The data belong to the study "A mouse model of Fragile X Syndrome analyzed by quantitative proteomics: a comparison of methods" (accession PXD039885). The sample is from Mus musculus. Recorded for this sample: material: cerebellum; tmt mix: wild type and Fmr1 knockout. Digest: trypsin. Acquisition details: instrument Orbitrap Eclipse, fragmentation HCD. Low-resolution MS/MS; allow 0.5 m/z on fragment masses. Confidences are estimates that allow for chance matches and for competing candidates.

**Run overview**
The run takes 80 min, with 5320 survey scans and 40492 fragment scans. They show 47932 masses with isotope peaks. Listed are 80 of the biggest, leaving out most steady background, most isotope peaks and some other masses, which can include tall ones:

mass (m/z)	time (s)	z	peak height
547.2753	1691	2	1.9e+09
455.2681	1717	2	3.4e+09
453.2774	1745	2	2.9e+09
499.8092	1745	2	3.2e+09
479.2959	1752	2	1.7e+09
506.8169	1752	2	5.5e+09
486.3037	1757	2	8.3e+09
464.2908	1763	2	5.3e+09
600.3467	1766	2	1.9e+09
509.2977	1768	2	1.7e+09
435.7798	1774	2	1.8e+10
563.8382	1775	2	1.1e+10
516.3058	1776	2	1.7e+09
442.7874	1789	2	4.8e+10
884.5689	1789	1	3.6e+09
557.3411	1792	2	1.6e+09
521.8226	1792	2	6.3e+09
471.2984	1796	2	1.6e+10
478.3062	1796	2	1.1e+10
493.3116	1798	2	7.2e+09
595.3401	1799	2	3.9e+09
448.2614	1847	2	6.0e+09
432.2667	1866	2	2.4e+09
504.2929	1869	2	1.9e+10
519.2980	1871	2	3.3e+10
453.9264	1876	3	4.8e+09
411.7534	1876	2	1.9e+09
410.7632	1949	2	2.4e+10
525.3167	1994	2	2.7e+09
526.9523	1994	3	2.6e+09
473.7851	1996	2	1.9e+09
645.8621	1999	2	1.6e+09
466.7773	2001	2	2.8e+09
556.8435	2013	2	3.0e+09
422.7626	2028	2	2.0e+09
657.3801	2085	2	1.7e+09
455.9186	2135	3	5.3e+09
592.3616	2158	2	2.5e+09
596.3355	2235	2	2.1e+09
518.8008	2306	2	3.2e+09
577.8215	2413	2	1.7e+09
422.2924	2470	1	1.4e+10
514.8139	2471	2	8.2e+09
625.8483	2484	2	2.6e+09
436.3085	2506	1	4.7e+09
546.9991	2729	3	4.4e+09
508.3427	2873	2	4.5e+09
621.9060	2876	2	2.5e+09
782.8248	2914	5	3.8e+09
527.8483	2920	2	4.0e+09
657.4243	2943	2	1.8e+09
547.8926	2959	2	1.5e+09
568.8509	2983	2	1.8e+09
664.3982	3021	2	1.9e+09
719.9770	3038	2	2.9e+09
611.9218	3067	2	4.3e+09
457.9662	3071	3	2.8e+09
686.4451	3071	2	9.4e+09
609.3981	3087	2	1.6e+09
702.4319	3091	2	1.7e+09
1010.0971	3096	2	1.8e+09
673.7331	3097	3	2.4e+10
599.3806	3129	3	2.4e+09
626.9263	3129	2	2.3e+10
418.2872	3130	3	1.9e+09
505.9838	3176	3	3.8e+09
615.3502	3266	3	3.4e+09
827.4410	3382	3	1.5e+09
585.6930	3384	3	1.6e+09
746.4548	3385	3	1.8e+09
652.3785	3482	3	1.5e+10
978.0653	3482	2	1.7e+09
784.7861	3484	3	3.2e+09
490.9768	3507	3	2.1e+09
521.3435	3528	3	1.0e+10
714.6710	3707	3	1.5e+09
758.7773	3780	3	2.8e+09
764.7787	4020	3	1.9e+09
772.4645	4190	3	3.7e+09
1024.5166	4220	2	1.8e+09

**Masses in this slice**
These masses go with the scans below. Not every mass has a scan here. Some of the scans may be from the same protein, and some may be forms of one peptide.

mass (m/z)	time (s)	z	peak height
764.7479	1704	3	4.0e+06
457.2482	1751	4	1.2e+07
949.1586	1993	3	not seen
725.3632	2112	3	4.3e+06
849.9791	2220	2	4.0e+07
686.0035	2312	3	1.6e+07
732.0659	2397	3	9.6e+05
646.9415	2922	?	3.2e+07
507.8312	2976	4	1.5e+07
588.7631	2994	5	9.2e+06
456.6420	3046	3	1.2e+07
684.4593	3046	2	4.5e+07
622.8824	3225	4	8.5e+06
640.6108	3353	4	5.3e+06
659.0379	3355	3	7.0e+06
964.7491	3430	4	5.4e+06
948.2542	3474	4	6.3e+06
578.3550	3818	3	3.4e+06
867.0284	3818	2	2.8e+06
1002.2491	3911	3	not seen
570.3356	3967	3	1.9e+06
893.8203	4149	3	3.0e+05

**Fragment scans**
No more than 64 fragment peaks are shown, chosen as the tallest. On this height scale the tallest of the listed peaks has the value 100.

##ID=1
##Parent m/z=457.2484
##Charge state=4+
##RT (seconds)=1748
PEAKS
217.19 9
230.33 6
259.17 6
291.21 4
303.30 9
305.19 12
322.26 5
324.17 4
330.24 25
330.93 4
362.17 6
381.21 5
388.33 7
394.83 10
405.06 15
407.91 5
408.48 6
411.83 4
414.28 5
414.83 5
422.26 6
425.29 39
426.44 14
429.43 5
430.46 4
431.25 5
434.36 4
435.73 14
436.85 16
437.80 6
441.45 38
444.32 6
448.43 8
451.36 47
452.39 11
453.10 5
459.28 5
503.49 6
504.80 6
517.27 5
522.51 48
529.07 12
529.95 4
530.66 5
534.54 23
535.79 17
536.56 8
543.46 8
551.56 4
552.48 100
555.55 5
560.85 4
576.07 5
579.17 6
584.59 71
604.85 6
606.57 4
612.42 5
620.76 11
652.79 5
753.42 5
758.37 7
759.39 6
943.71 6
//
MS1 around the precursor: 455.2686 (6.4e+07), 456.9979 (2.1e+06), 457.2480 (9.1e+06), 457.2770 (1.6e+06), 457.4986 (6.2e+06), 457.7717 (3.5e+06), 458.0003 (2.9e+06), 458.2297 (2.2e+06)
Fragment annotation: 451.36 is y1, 522.51 is y2, 330.24 is y3++, 431.25 is y5++, 552.48 is y7++, 584.59 is b7++, 652.79 is b8++, 435.73 is b8+++, 452.39 is y1 13C
Match: [TMTpro]-RM[Oxidation]DEISDHAK[TMTpro]
Estimated probability: 99%
Runners-up: none found
Protein: Eukaryotic translation initiation factor 5 (Eif5, P59325)

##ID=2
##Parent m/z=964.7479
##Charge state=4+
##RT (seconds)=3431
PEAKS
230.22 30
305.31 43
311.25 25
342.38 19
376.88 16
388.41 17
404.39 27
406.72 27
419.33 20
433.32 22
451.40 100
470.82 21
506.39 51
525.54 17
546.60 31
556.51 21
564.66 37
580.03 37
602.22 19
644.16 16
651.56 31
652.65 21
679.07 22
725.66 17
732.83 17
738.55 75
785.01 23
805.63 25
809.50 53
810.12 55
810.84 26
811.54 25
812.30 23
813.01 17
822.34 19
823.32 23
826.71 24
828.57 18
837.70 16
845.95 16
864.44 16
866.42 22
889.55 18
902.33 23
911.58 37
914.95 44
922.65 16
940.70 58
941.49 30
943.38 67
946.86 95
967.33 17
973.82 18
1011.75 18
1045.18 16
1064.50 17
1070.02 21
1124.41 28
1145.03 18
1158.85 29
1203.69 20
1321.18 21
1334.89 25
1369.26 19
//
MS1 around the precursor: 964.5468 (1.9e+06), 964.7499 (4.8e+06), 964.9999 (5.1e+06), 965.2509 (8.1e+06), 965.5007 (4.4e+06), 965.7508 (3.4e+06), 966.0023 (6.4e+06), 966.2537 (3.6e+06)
Fragment annotation: 451.40 is y1, 564.66 is y2, 651.56 is y3, 738.55 is y4, 809.50 is y5, 433.32 is b1, 342.38 is b3++, 940.70 is b5, 470.82 is b5++, 1011.75 is b6, 506.39 is b6++, 1158.85 is b7, 580.03 is b7++, 644.16 is b8++, 810.12 is b11++, 973.82 is b14++, 1321.18 is b20++, 922.65 is b5-H2O, 546.60 is b2 or y2-H2O
Match: [TMTpro]-QLHEQAM[Oxidation]QFGQLLTHLDTTQQMM[Oxidation]ASSLK[TMTpro]
Estimated probability: 80%
Runners-up: [TMTpro]-QLHEQAM[Oxidation]QFGQLLTHLDTTQQM[Oxidation]MASSLK[TMTpro] 20%
Protein: Dynactin subunit 2 (Dctn2, Q99KJ8)

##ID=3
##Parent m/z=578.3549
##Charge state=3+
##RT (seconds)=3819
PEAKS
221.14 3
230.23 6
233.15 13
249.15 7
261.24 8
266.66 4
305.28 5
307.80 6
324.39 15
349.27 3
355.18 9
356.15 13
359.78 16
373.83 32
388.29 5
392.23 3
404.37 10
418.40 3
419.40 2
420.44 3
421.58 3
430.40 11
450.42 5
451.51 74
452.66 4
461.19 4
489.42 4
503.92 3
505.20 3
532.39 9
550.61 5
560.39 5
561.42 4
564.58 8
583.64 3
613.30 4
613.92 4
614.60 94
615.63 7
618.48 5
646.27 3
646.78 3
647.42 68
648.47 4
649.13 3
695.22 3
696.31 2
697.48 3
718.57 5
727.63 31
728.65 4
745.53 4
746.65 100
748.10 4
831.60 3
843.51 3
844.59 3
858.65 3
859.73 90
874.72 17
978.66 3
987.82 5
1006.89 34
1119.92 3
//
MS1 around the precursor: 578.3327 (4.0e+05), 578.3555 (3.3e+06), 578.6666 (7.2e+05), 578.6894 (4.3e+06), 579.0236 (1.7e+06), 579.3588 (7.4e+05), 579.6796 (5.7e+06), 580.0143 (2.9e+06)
Fragment annotation: 451.51 is y1, 614.60 is y2, 727.63 is y3, 874.72 is y4, 987.82 is y5, 404.37 is b1, 532.39 is b2, 647.42 is b3, 324.39 is b3++, 746.65 is b4, 373.83 is b4++, 859.73 is b5, 430.40 is b5++, 1006.89 is b6, 503.92 is b6++, 1119.92 is b7, 452.66 is y1 13C, 615.63 is y2 13C, 648.47 is b3 13C
Match: [TMTpro]-VQDVLFLYK[TMTpro]
Estimated probability: 99%
Runners-up: none found
Protein: Protein FAM234A (Fam234a, Q8C0Z1)

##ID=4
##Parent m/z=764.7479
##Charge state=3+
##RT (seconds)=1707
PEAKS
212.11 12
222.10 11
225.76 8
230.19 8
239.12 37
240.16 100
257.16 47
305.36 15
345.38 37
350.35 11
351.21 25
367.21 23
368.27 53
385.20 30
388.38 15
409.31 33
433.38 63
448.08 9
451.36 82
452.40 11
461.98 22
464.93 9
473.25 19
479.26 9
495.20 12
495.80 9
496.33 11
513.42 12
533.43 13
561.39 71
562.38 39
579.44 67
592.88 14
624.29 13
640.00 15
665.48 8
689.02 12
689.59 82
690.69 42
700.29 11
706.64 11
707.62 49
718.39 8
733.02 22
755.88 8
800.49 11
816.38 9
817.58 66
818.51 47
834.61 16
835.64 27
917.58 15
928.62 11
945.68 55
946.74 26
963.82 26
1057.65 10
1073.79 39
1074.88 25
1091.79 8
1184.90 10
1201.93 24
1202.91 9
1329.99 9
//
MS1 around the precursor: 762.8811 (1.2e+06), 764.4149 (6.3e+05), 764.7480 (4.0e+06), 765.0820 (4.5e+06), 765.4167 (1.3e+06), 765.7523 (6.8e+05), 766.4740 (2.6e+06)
Fragment annotation: 451.36 is y1, 579.44 is y2, 707.62 is y3, 835.64 is y4, 963.82 is y5, 1091.79 is y6, 433.38 is b1, 561.39 is b2, 817.58 is b4, 945.68 is b5, 1073.79 is b6, 1201.93 is b7, 1329.99 is b8, 665.48 is b8++, 800.49 is b4-NH3, 928.62 is b5-NH3, 533.43 is a2, 689.59 is b3 or y3-H2O, 452.40 is y1 13C, 946.74 is b5 13C, 1074.88 is b6 13C, 1202.91 is b7 13C
Match: [TMTpro]-QQQQQQQQQQQQK[TMTpro]
Estimated probability: 99%
Runners-up: none found
Protein: DENN domain-containing protein 4B (Dennd4b, Q3U1Y4)

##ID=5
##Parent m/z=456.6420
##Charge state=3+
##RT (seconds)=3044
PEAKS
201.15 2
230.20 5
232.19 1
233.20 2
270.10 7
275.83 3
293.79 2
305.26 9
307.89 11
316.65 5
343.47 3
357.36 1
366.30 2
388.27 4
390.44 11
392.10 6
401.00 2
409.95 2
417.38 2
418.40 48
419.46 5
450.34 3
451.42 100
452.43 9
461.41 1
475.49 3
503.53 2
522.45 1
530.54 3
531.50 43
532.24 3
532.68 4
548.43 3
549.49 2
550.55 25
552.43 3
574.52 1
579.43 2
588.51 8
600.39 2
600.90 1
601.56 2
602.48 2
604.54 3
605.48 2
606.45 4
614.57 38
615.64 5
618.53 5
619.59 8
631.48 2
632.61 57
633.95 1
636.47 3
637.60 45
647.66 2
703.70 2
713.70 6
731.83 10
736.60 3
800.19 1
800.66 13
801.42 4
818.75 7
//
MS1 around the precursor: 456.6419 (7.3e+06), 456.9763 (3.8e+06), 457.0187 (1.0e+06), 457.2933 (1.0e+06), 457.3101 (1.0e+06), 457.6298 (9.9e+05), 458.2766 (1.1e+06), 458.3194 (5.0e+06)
Fragment annotation: 451.42 is y1, 550.55 is y2, 275.83 is y2++, 637.60 is y3, 736.60 is y4, 418.40 is b1, 531.50 is b2, 632.61 is b3, 731.83 is b4, 818.75 is b5, 409.95 is b5++, 619.59 is y3-H2O, 614.57 is b3-H2O, 800.66 is b5-H2O, 390.44 is a1, 604.54 is a3, 452.43 is y1 13C, 615.64 is b3-H2O 13C
Match: [TMTpro]-IITVSVK[TMTpro]
Estimated probability: 99%
Runners-up: none found
Protein: Eukaryotic translation initiation factor 4 gamma 3 (Eif4g3, Q80XI3)

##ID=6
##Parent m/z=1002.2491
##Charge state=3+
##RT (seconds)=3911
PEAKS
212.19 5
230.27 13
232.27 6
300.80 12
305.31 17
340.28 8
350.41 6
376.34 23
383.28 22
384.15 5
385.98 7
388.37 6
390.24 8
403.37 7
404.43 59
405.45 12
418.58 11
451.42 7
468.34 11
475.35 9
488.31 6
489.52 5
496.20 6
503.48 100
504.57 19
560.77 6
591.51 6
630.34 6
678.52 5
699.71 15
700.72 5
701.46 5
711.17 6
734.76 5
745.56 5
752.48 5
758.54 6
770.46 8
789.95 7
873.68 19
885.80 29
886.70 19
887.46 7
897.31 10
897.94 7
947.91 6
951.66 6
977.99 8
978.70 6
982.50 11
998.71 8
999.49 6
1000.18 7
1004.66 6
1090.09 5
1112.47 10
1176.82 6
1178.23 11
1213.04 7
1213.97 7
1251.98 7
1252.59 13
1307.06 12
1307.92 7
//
Fragment annotation: 451.42 is y1, 977.99 is y6, 1307.06 is y9, 897.31 is y13++, 947.91 is y14++, 1251.98 is y20++, 404.43 is b1, 503.48 is b2, 699.71 is b4, 885.80 is b6, 998.71 is b7, 1213.04 is b9, 376.34 is y4++ or a1, 405.45 is b1 13C, 504.57 is b2 13C, 700.72 is b4 13C, 886.70 is b6 13C, 1307.92 is y9 13C
Match: [TMTpro]-VVPVADIITPNQFEAELLSGRK[TMTpro]
Estimated probability: 99%
Runners-up: none found
Protein: Pyridoxal kinase (Pdxk, Q8K183)

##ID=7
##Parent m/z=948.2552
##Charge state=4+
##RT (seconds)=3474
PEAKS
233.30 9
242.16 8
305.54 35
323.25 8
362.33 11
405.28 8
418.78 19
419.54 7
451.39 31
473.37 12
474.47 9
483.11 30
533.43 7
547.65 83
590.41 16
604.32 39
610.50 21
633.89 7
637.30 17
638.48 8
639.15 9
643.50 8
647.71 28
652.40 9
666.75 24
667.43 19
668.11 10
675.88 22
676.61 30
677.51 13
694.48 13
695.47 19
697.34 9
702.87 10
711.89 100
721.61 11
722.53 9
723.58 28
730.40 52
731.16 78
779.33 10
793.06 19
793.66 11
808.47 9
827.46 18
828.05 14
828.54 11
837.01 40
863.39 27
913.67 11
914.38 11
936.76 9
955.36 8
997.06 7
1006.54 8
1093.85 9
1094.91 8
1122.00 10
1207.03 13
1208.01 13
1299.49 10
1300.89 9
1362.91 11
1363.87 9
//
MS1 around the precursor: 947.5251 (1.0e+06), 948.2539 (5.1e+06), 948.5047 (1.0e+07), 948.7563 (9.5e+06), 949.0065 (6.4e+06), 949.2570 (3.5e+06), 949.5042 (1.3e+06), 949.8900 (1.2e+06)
Fragment annotation: 451.39 is y1, 694.48 is y4, 808.47 is y5, 1362.91 is y11, 730.40 is y12++, 473.37 is b2, 610.50 is b3, 305.54 is b3++, 723.58 is b4, 362.33 is b4++, 418.78 is b5++, 483.11 is b6++, 1093.85 is b7, 547.65 is b7++, 604.32 is b8++, 647.71 is b9++, 711.89 is b11++, 793.06 is b12++
Match: [TMTpro]-PAHILQEISGAYSATTTITAPPSGGQQNGGEK[TMTpro]
Estimated probability: 99%
Runners-up: none found
Protein: Stearoyl-CoA desaturase 2 (Scd2, P13011)

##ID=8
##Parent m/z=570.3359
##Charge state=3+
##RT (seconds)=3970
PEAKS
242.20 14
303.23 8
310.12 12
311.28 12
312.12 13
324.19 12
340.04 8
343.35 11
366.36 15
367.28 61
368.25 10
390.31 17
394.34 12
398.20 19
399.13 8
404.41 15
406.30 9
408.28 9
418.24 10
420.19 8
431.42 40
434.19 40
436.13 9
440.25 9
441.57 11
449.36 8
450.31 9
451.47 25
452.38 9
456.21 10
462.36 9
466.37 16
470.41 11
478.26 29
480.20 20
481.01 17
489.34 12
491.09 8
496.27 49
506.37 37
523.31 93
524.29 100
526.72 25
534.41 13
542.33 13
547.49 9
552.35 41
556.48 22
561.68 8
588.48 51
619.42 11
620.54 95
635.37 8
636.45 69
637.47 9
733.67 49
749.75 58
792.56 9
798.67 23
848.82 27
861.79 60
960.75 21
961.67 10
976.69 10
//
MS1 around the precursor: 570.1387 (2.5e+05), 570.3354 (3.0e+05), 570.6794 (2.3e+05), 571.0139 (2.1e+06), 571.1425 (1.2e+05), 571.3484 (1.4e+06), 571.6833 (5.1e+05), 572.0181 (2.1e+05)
Fragment annotation: 303.23 is y3, 466.37 is y4, 523.31 is y5, 636.45 is y6, 749.75 is y7, 848.82 is y8, 976.69 is y9, 404.41 is b1, 620.54 is b3, 733.67 is b4, 861.79 is b5, 960.75 is b6, 449.36 is y4-NH3, 637.47 is y6 13C, 961.67 is b6 13C
Match: [TMTpro]-VSELQVLLGYAGR
Estimated probability: 99%
Runners-up: none found
Protein: E3 SUMO-protein ligase PIAS1 (Pias1, O88907)

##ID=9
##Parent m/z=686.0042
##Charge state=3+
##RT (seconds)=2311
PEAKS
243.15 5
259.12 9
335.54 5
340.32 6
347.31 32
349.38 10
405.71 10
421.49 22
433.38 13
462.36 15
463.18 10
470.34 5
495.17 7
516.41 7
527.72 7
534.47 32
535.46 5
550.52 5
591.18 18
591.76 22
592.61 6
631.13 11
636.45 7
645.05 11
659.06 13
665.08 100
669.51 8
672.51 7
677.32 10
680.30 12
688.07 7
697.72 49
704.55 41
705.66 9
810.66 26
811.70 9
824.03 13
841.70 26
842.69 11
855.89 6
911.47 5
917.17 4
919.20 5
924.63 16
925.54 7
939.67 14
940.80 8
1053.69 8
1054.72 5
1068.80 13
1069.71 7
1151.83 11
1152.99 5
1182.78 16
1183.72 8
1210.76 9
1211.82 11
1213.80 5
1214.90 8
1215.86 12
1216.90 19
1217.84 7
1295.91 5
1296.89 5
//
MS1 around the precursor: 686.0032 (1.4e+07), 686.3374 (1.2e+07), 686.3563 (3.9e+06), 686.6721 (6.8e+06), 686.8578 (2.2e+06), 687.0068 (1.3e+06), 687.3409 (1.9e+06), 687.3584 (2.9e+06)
Fragment annotation: 347.31 is y3, 462.36 is y4, 704.55 is y6, 841.70 is y7, 421.49 is y7++, 495.17 is y8++, 433.38 is b1, 534.47 is b2, 697.72 is b3, 349.38 is b3++, 810.66 is b4, 939.67 is b5, 1068.80 is b6, 1215.86 is b7, 677.32 is b8++, 855.89 is b11++, 550.52 is y9-H2O++, 516.41 is b2-H2O, 669.51 is a3, 535.46 is b2 13C, 705.66 is y6 13C, 811.70 is b4 13C, 842.69 is y7 13C, 940.80 is b5 13C, 1069.71 is b6 13C
Match: [TMTpro]-QTYLEEM[Oxidation]HLEDATR
Estimated probability: 99%
Runners-up: none found
Protein: Rho guanine nucleotide exchange factor 33 (Arhgef33, Q8BW86)

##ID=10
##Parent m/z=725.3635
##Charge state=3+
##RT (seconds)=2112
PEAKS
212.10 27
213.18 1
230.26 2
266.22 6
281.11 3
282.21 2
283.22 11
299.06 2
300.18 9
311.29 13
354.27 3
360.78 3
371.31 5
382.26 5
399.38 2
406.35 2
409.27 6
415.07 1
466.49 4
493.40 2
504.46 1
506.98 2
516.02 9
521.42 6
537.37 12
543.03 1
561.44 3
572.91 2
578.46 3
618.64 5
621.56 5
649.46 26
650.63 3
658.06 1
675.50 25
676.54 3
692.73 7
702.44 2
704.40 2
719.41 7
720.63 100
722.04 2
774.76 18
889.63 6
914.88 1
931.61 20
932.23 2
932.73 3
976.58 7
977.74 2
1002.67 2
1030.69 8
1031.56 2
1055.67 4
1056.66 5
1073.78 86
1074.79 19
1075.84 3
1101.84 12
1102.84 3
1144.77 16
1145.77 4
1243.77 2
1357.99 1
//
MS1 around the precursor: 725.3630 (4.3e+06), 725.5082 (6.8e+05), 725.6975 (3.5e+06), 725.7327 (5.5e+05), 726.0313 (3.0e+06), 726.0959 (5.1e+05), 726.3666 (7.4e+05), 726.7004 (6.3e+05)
Fragment annotation: 561.44 is y6, 618.64 is y7, 675.50 is y8, 774.76 is y9, 889.63 is y10, 976.58 is y11, 1073.78 is y12, 537.37 is y12++, 1144.77 is y13, 1243.77 is y14, 406.35 is b1, 521.42 is b2, 578.46 is b3, 649.46 is b4, 720.63 is b5, 931.61 is b7, 1030.69 is b8, 516.02 is b8++, 1101.84 is b9, 1055.67 is y12-H2O, 1056.66 is y12-NH3, 493.40 is a2, 621.56 is a4, 650.63 is b4 13C, 676.54 is y8 13C, 977.74 is y11 13C, 1031.56 is b8 13C, 1074.79 is y12 13C, 1102.84 is b9 13C, 1145.77 is y13 13C
Match: [TMTpro]-TDGAAPNVAPSDVGGGGGTNR
Estimated probability: 99%
Runners-up: none found
Protein: Contactin-1 (Cntn1, P12960)

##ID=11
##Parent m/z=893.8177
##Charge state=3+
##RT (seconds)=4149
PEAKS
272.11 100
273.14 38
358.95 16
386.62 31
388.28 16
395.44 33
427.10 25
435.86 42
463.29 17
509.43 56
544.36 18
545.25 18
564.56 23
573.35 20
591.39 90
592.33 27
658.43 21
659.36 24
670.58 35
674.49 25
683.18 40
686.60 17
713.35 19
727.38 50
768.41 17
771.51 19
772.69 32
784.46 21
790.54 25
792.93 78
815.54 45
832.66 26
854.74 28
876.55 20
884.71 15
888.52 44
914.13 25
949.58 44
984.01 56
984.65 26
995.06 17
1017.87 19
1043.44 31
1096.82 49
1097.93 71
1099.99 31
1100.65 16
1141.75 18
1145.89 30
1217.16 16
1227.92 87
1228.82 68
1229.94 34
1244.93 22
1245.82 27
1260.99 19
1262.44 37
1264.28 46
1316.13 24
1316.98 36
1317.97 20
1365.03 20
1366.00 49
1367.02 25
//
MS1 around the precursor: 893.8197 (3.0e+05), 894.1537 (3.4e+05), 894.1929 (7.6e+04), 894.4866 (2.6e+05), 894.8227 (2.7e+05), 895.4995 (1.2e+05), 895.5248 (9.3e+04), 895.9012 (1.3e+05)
Fragment annotation: 272.11 is y2, 670.58 is y6, 854.74 is y8, 1096.82 is y10, 1227.92 is y11, 1365.03 is y12, 683.18 is y12++, 768.41 is y14++, 463.29 is b2, 591.39 is b3, 1017.87 is b7, 1145.89 is b9, 1244.93 is b10, 658.43 is b11++, 727.38 is b12++, 771.51 is b5-H2O, 573.35 is b3-H2O or b9++, 592.33 is b3 13C, 1228.82 is y11 13C
Match: [TMTpro]-GTQPTVEAGVAHMIEALGVLEPR
Estimated probability: 99%
Runners-up: none found
Protein: DENN domain-containing protein 4B (Dennd4b, Q3U1Y4)

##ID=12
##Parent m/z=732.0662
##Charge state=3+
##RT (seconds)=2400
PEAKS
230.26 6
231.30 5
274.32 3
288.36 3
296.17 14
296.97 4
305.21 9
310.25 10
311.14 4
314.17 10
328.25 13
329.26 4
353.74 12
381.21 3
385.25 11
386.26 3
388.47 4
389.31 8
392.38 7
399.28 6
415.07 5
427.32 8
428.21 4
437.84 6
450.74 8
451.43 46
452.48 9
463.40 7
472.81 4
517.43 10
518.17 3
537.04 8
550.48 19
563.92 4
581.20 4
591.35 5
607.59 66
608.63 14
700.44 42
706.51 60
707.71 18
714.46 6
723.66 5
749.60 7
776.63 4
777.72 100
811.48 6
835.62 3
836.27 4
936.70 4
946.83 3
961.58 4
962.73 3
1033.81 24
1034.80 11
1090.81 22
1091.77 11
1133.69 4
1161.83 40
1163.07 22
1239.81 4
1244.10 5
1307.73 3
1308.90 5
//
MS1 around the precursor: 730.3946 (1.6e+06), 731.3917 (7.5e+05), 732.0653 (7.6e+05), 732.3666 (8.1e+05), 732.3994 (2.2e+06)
Fragment annotation: 451.43 is y1, 550.48 is y2, 607.59 is y3, 835.62 is y5, 936.70 is y6, 1033.81 is y7, 517.43 is y7++, 392.38 is b1, 463.40 is b2, 591.35 is b3, 777.72 is b5, 389.31 is b5++, 961.58 is b7, 1090.81 is b8, 1161.83 is b9, 537.04 is b8-H2O++, 353.74 is y4++ or b4++, 706.51 is y4 or b4, 452.48 is y1 13C, 608.63 is y3 13C, 1034.80 is y7 13C, 1091.77 is b8 13C
Match: [TMTpro]-SAQDAPSEAPTEVGVK[TMTpro]
Estimated probability: 99%
Runners-up: none found
Protein: Contactin-1 (Cntn1, P12960)

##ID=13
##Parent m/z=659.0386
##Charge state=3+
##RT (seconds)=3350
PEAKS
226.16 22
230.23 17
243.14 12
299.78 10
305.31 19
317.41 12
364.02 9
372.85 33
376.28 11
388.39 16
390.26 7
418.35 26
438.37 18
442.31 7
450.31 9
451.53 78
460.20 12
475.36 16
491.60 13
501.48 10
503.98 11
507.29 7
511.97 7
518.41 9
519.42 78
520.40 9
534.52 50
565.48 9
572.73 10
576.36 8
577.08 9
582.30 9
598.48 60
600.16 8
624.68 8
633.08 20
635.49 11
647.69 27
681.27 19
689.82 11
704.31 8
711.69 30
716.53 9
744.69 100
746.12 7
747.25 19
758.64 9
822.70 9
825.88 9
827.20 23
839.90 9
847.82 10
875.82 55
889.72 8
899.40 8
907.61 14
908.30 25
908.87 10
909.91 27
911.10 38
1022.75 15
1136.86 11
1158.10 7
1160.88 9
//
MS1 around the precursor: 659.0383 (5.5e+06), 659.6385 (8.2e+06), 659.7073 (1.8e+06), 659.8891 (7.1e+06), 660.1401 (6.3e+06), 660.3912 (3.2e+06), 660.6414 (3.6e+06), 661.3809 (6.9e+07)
Fragment annotation: 451.53 is y1, 598.48 is y2, 711.69 is y3, 839.90 is y4, 418.35 is b1, 519.42 is b2, 744.69 is b4, 875.82 is b5, 438.37 is b5++, 1022.75 is b6, 511.97 is b6++, 1136.86 is b7, 633.08 is b8++, 689.82 is b9++, 822.70 is y4-NH3, 501.48 is b2-H2O, 491.60 is a2, 520.40 is b2 13C
Match: [TMTpro]-LTPQMFNQLM[Oxidation]K[TMTpro]
Estimated probability: 99%
Runners-up: none found
Protein: Eukaryotic translation initiation factor 4 gamma 3 (Eif4g3, Q80XI3)

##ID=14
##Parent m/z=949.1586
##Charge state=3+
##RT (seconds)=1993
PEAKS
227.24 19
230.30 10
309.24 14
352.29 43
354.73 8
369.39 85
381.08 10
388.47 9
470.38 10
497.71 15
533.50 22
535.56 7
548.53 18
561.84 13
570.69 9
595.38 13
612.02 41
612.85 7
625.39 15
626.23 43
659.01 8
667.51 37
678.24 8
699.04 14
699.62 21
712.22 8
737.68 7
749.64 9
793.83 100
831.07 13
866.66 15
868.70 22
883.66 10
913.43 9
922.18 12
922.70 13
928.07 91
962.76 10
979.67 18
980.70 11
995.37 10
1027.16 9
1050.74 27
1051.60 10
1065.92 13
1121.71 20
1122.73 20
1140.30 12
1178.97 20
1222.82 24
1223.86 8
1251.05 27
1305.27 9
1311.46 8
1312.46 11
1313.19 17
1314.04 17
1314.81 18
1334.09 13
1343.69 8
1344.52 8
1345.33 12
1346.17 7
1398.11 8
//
Fragment annotation: 369.39 is y3, 595.38 is y5, 793.83 is y7, 922.70 is y8, 979.67 is y9, 1050.74 is y10, 1121.71 is y11, 1222.82 is y12, 612.02 is y12++, 737.68 is b1, 866.66 is b2, 1065.92 is b4, 533.50 is b4++, 1251.05 is b6, 626.23 is b6++, 1398.11 is b7, 699.62 is b7++, 962.76 is b13++, 1027.16 is b14++, 352.29 is y3-NH3, 667.51 is y13-H2O++, 980.70 is y9 13C, 1051.60 is y10 13C, 1223.86 is y12 13C
Match: [TMTpro]-K[TMTpro]EQAGQM[Oxidation]PETAAGEPTPEPPR
Estimated probability: 99%
Runners-up: none found
Protein: Eukaryotic translation initiation factor 4 gamma 3 (Eif4g3, Q80XI3)

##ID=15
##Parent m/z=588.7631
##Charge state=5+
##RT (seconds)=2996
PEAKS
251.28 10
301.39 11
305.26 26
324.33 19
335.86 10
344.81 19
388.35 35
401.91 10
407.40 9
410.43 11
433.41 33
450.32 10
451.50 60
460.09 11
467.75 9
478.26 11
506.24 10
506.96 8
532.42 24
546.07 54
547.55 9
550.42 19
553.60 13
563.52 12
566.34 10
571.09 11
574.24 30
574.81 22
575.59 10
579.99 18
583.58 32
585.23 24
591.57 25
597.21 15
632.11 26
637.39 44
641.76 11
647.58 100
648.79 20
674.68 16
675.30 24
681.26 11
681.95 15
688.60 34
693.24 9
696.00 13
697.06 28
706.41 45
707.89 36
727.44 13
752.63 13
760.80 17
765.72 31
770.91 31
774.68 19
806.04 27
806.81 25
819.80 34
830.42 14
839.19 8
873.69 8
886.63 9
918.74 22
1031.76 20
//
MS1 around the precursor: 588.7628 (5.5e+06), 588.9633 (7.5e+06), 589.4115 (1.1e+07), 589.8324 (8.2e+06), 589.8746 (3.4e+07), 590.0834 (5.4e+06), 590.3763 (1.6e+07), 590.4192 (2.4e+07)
Fragment annotation: 451.50 is y1, 550.42 is y2, 647.58 is y3, 760.80 is y4, 597.21 is y5++, 830.42 is y9++, 886.63 is y10++, 637.39 is y11+++, 707.89 is y13+++, 433.41 is b1, 532.42 is b2, 819.80 is b5, 918.74 is b6, 1031.76 is b7, 641.76 is b9++, 770.91 is b11++, 806.04 is b12++, 583.58 is b13+++, 688.60 is b4-H2O, 591.57 is a3 or y10+++, 706.41 is b4 or b10++
Match: [TMTpro]-QVSSLVLHIEEAHK[TMTpro]LPVK[TMTpro]
Estimated probability: 99%
Runners-up: none found
Protein: Ras GTPase-activating protein 1 (Rasa1, E9PYG6)

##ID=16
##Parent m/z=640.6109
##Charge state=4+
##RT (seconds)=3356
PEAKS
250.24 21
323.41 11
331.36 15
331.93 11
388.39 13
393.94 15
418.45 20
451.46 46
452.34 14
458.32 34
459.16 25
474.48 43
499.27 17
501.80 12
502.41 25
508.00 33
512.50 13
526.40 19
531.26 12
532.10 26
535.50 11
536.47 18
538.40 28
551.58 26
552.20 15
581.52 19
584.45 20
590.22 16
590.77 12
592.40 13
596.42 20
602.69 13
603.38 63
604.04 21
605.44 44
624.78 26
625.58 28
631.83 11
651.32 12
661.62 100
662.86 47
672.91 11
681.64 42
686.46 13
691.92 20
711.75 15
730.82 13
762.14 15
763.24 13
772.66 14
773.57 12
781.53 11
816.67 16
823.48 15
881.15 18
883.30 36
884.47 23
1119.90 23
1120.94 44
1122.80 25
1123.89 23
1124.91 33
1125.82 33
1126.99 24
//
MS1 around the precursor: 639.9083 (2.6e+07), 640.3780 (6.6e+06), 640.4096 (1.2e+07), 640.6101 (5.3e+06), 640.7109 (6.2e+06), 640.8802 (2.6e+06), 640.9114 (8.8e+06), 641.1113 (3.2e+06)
Fragment annotation: 451.46 is y1, 661.62 is y3, 331.36 is y3++, 823.48 is y11++, 499.27 is b2, 250.24 is b2++, 393.94 is b5++, 458.32 is b6++, 624.78 is b8++, 681.64 is b9++, 781.53 is b11++, 452.34 is y1 13C
Match: [TMTpro]-GHATDEWFLLSSHIPLK[TMTpro]
Estimated probability: 98%
Runners-up: none found
Protein: Ras GTPase-activating protein 1 (Rasa1, E9PYG6)

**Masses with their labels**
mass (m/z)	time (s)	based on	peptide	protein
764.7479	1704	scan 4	[TMTpro]-QQQQQQQQQQQQK[TMTpro]	Dennd4b
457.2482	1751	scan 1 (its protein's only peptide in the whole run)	[TMTpro]-RM[Oxidation]DEISDHAK[TMTpro]	Eif5 (rests on one peptide)
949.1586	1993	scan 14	[TMTpro]-K[TMTpro]EQAGQM[Oxidation]PETAAGEPTPEPPR	Eif4g3
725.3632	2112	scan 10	[TMTpro]-TDGAAPNVAPSDVGGGGGTNR	Cntn1
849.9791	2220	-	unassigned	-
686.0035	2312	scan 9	[TMTpro]-QTYLEEM[Oxidation]HLEDATR	Arhgef33
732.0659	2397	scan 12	[TMTpro]-SAQDAPSEAPTEVGVK[TMTpro]	Cntn1
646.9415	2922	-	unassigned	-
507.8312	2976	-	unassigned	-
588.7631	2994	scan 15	[TMTpro]-QVSSLVLHIEEAHK[TMTpro]LPVK[TMTpro]	Rasa1
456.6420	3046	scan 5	[TMTpro]-IITVSVK[TMTpro]	Eif4g3
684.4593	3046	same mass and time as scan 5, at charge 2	[TMTpro]-IITVSVK[TMTpro]	Eif4g3
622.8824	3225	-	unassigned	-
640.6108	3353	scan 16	[TMTpro]-GHATDEWFLLSSHIPLK[TMTpro]	Rasa1
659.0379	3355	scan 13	[TMTpro]-LTPQMFNQLM[Oxidation]K[TMTpro]	Eif4g3
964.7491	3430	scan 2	[TMTpro]-QLHEQAM[Oxidation]QFGQLLTHLDTTQQMM[Oxidation]ASSLK[TMTpro] (site uncertain)	Dctn2
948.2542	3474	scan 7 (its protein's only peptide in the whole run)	[TMTpro]-PAHILQEISGAYSATTTITAPPSGGQQNGGEK[TMTpro]	Scd2 (rests on one peptide)
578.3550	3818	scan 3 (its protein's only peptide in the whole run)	[TMTpro]-VQDVLFLYK[TMTpro]	Fam234a (rests on one peptide)
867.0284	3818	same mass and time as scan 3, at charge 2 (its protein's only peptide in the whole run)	[TMTpro]-VQDVLFLYK[TMTpro]	Fam234a (rests on one peptide)
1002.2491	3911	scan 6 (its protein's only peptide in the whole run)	[TMTpro]-VVPVADIITPNQFEAELLSGRK[TMTpro]	Pdxk (rests on one peptide)
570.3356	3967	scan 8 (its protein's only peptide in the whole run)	[TMTpro]-VSELQVLLGYAGR	Pias1 (rests on one peptide)
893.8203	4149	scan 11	[TMTpro]-GTQPTVEAGVAHMIEALGVLEPR	Dennd4b

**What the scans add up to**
- Scans 4 and 11: 2 peptides of DENN domain-containing protein 4B (Dennd4b, Q3U1Y4). These scans cover residues 896-908 and 967-989 of its 1499 residues.
- Scans 5, 13 and 14: 3 peptides of Eukaryotic translation initiation factor 4 gamma 3 (Eif4g3, Q80XI3). These scans cover residues 244-264, 710-716 and 760-770 of its 1579 residues.
- Scans 10 and 12: 2 peptides of Contactin-1 (Cntn1, P12960). These scans cover residues 703-723 and 805-820 of its 1020 residues.
- Scans 15 and 16: 2 peptides of Ras GTPase-activating protein 1 (Rasa1, E9PYG6). These scans cover residues 583-600 and 674-690 of its 1038 residues.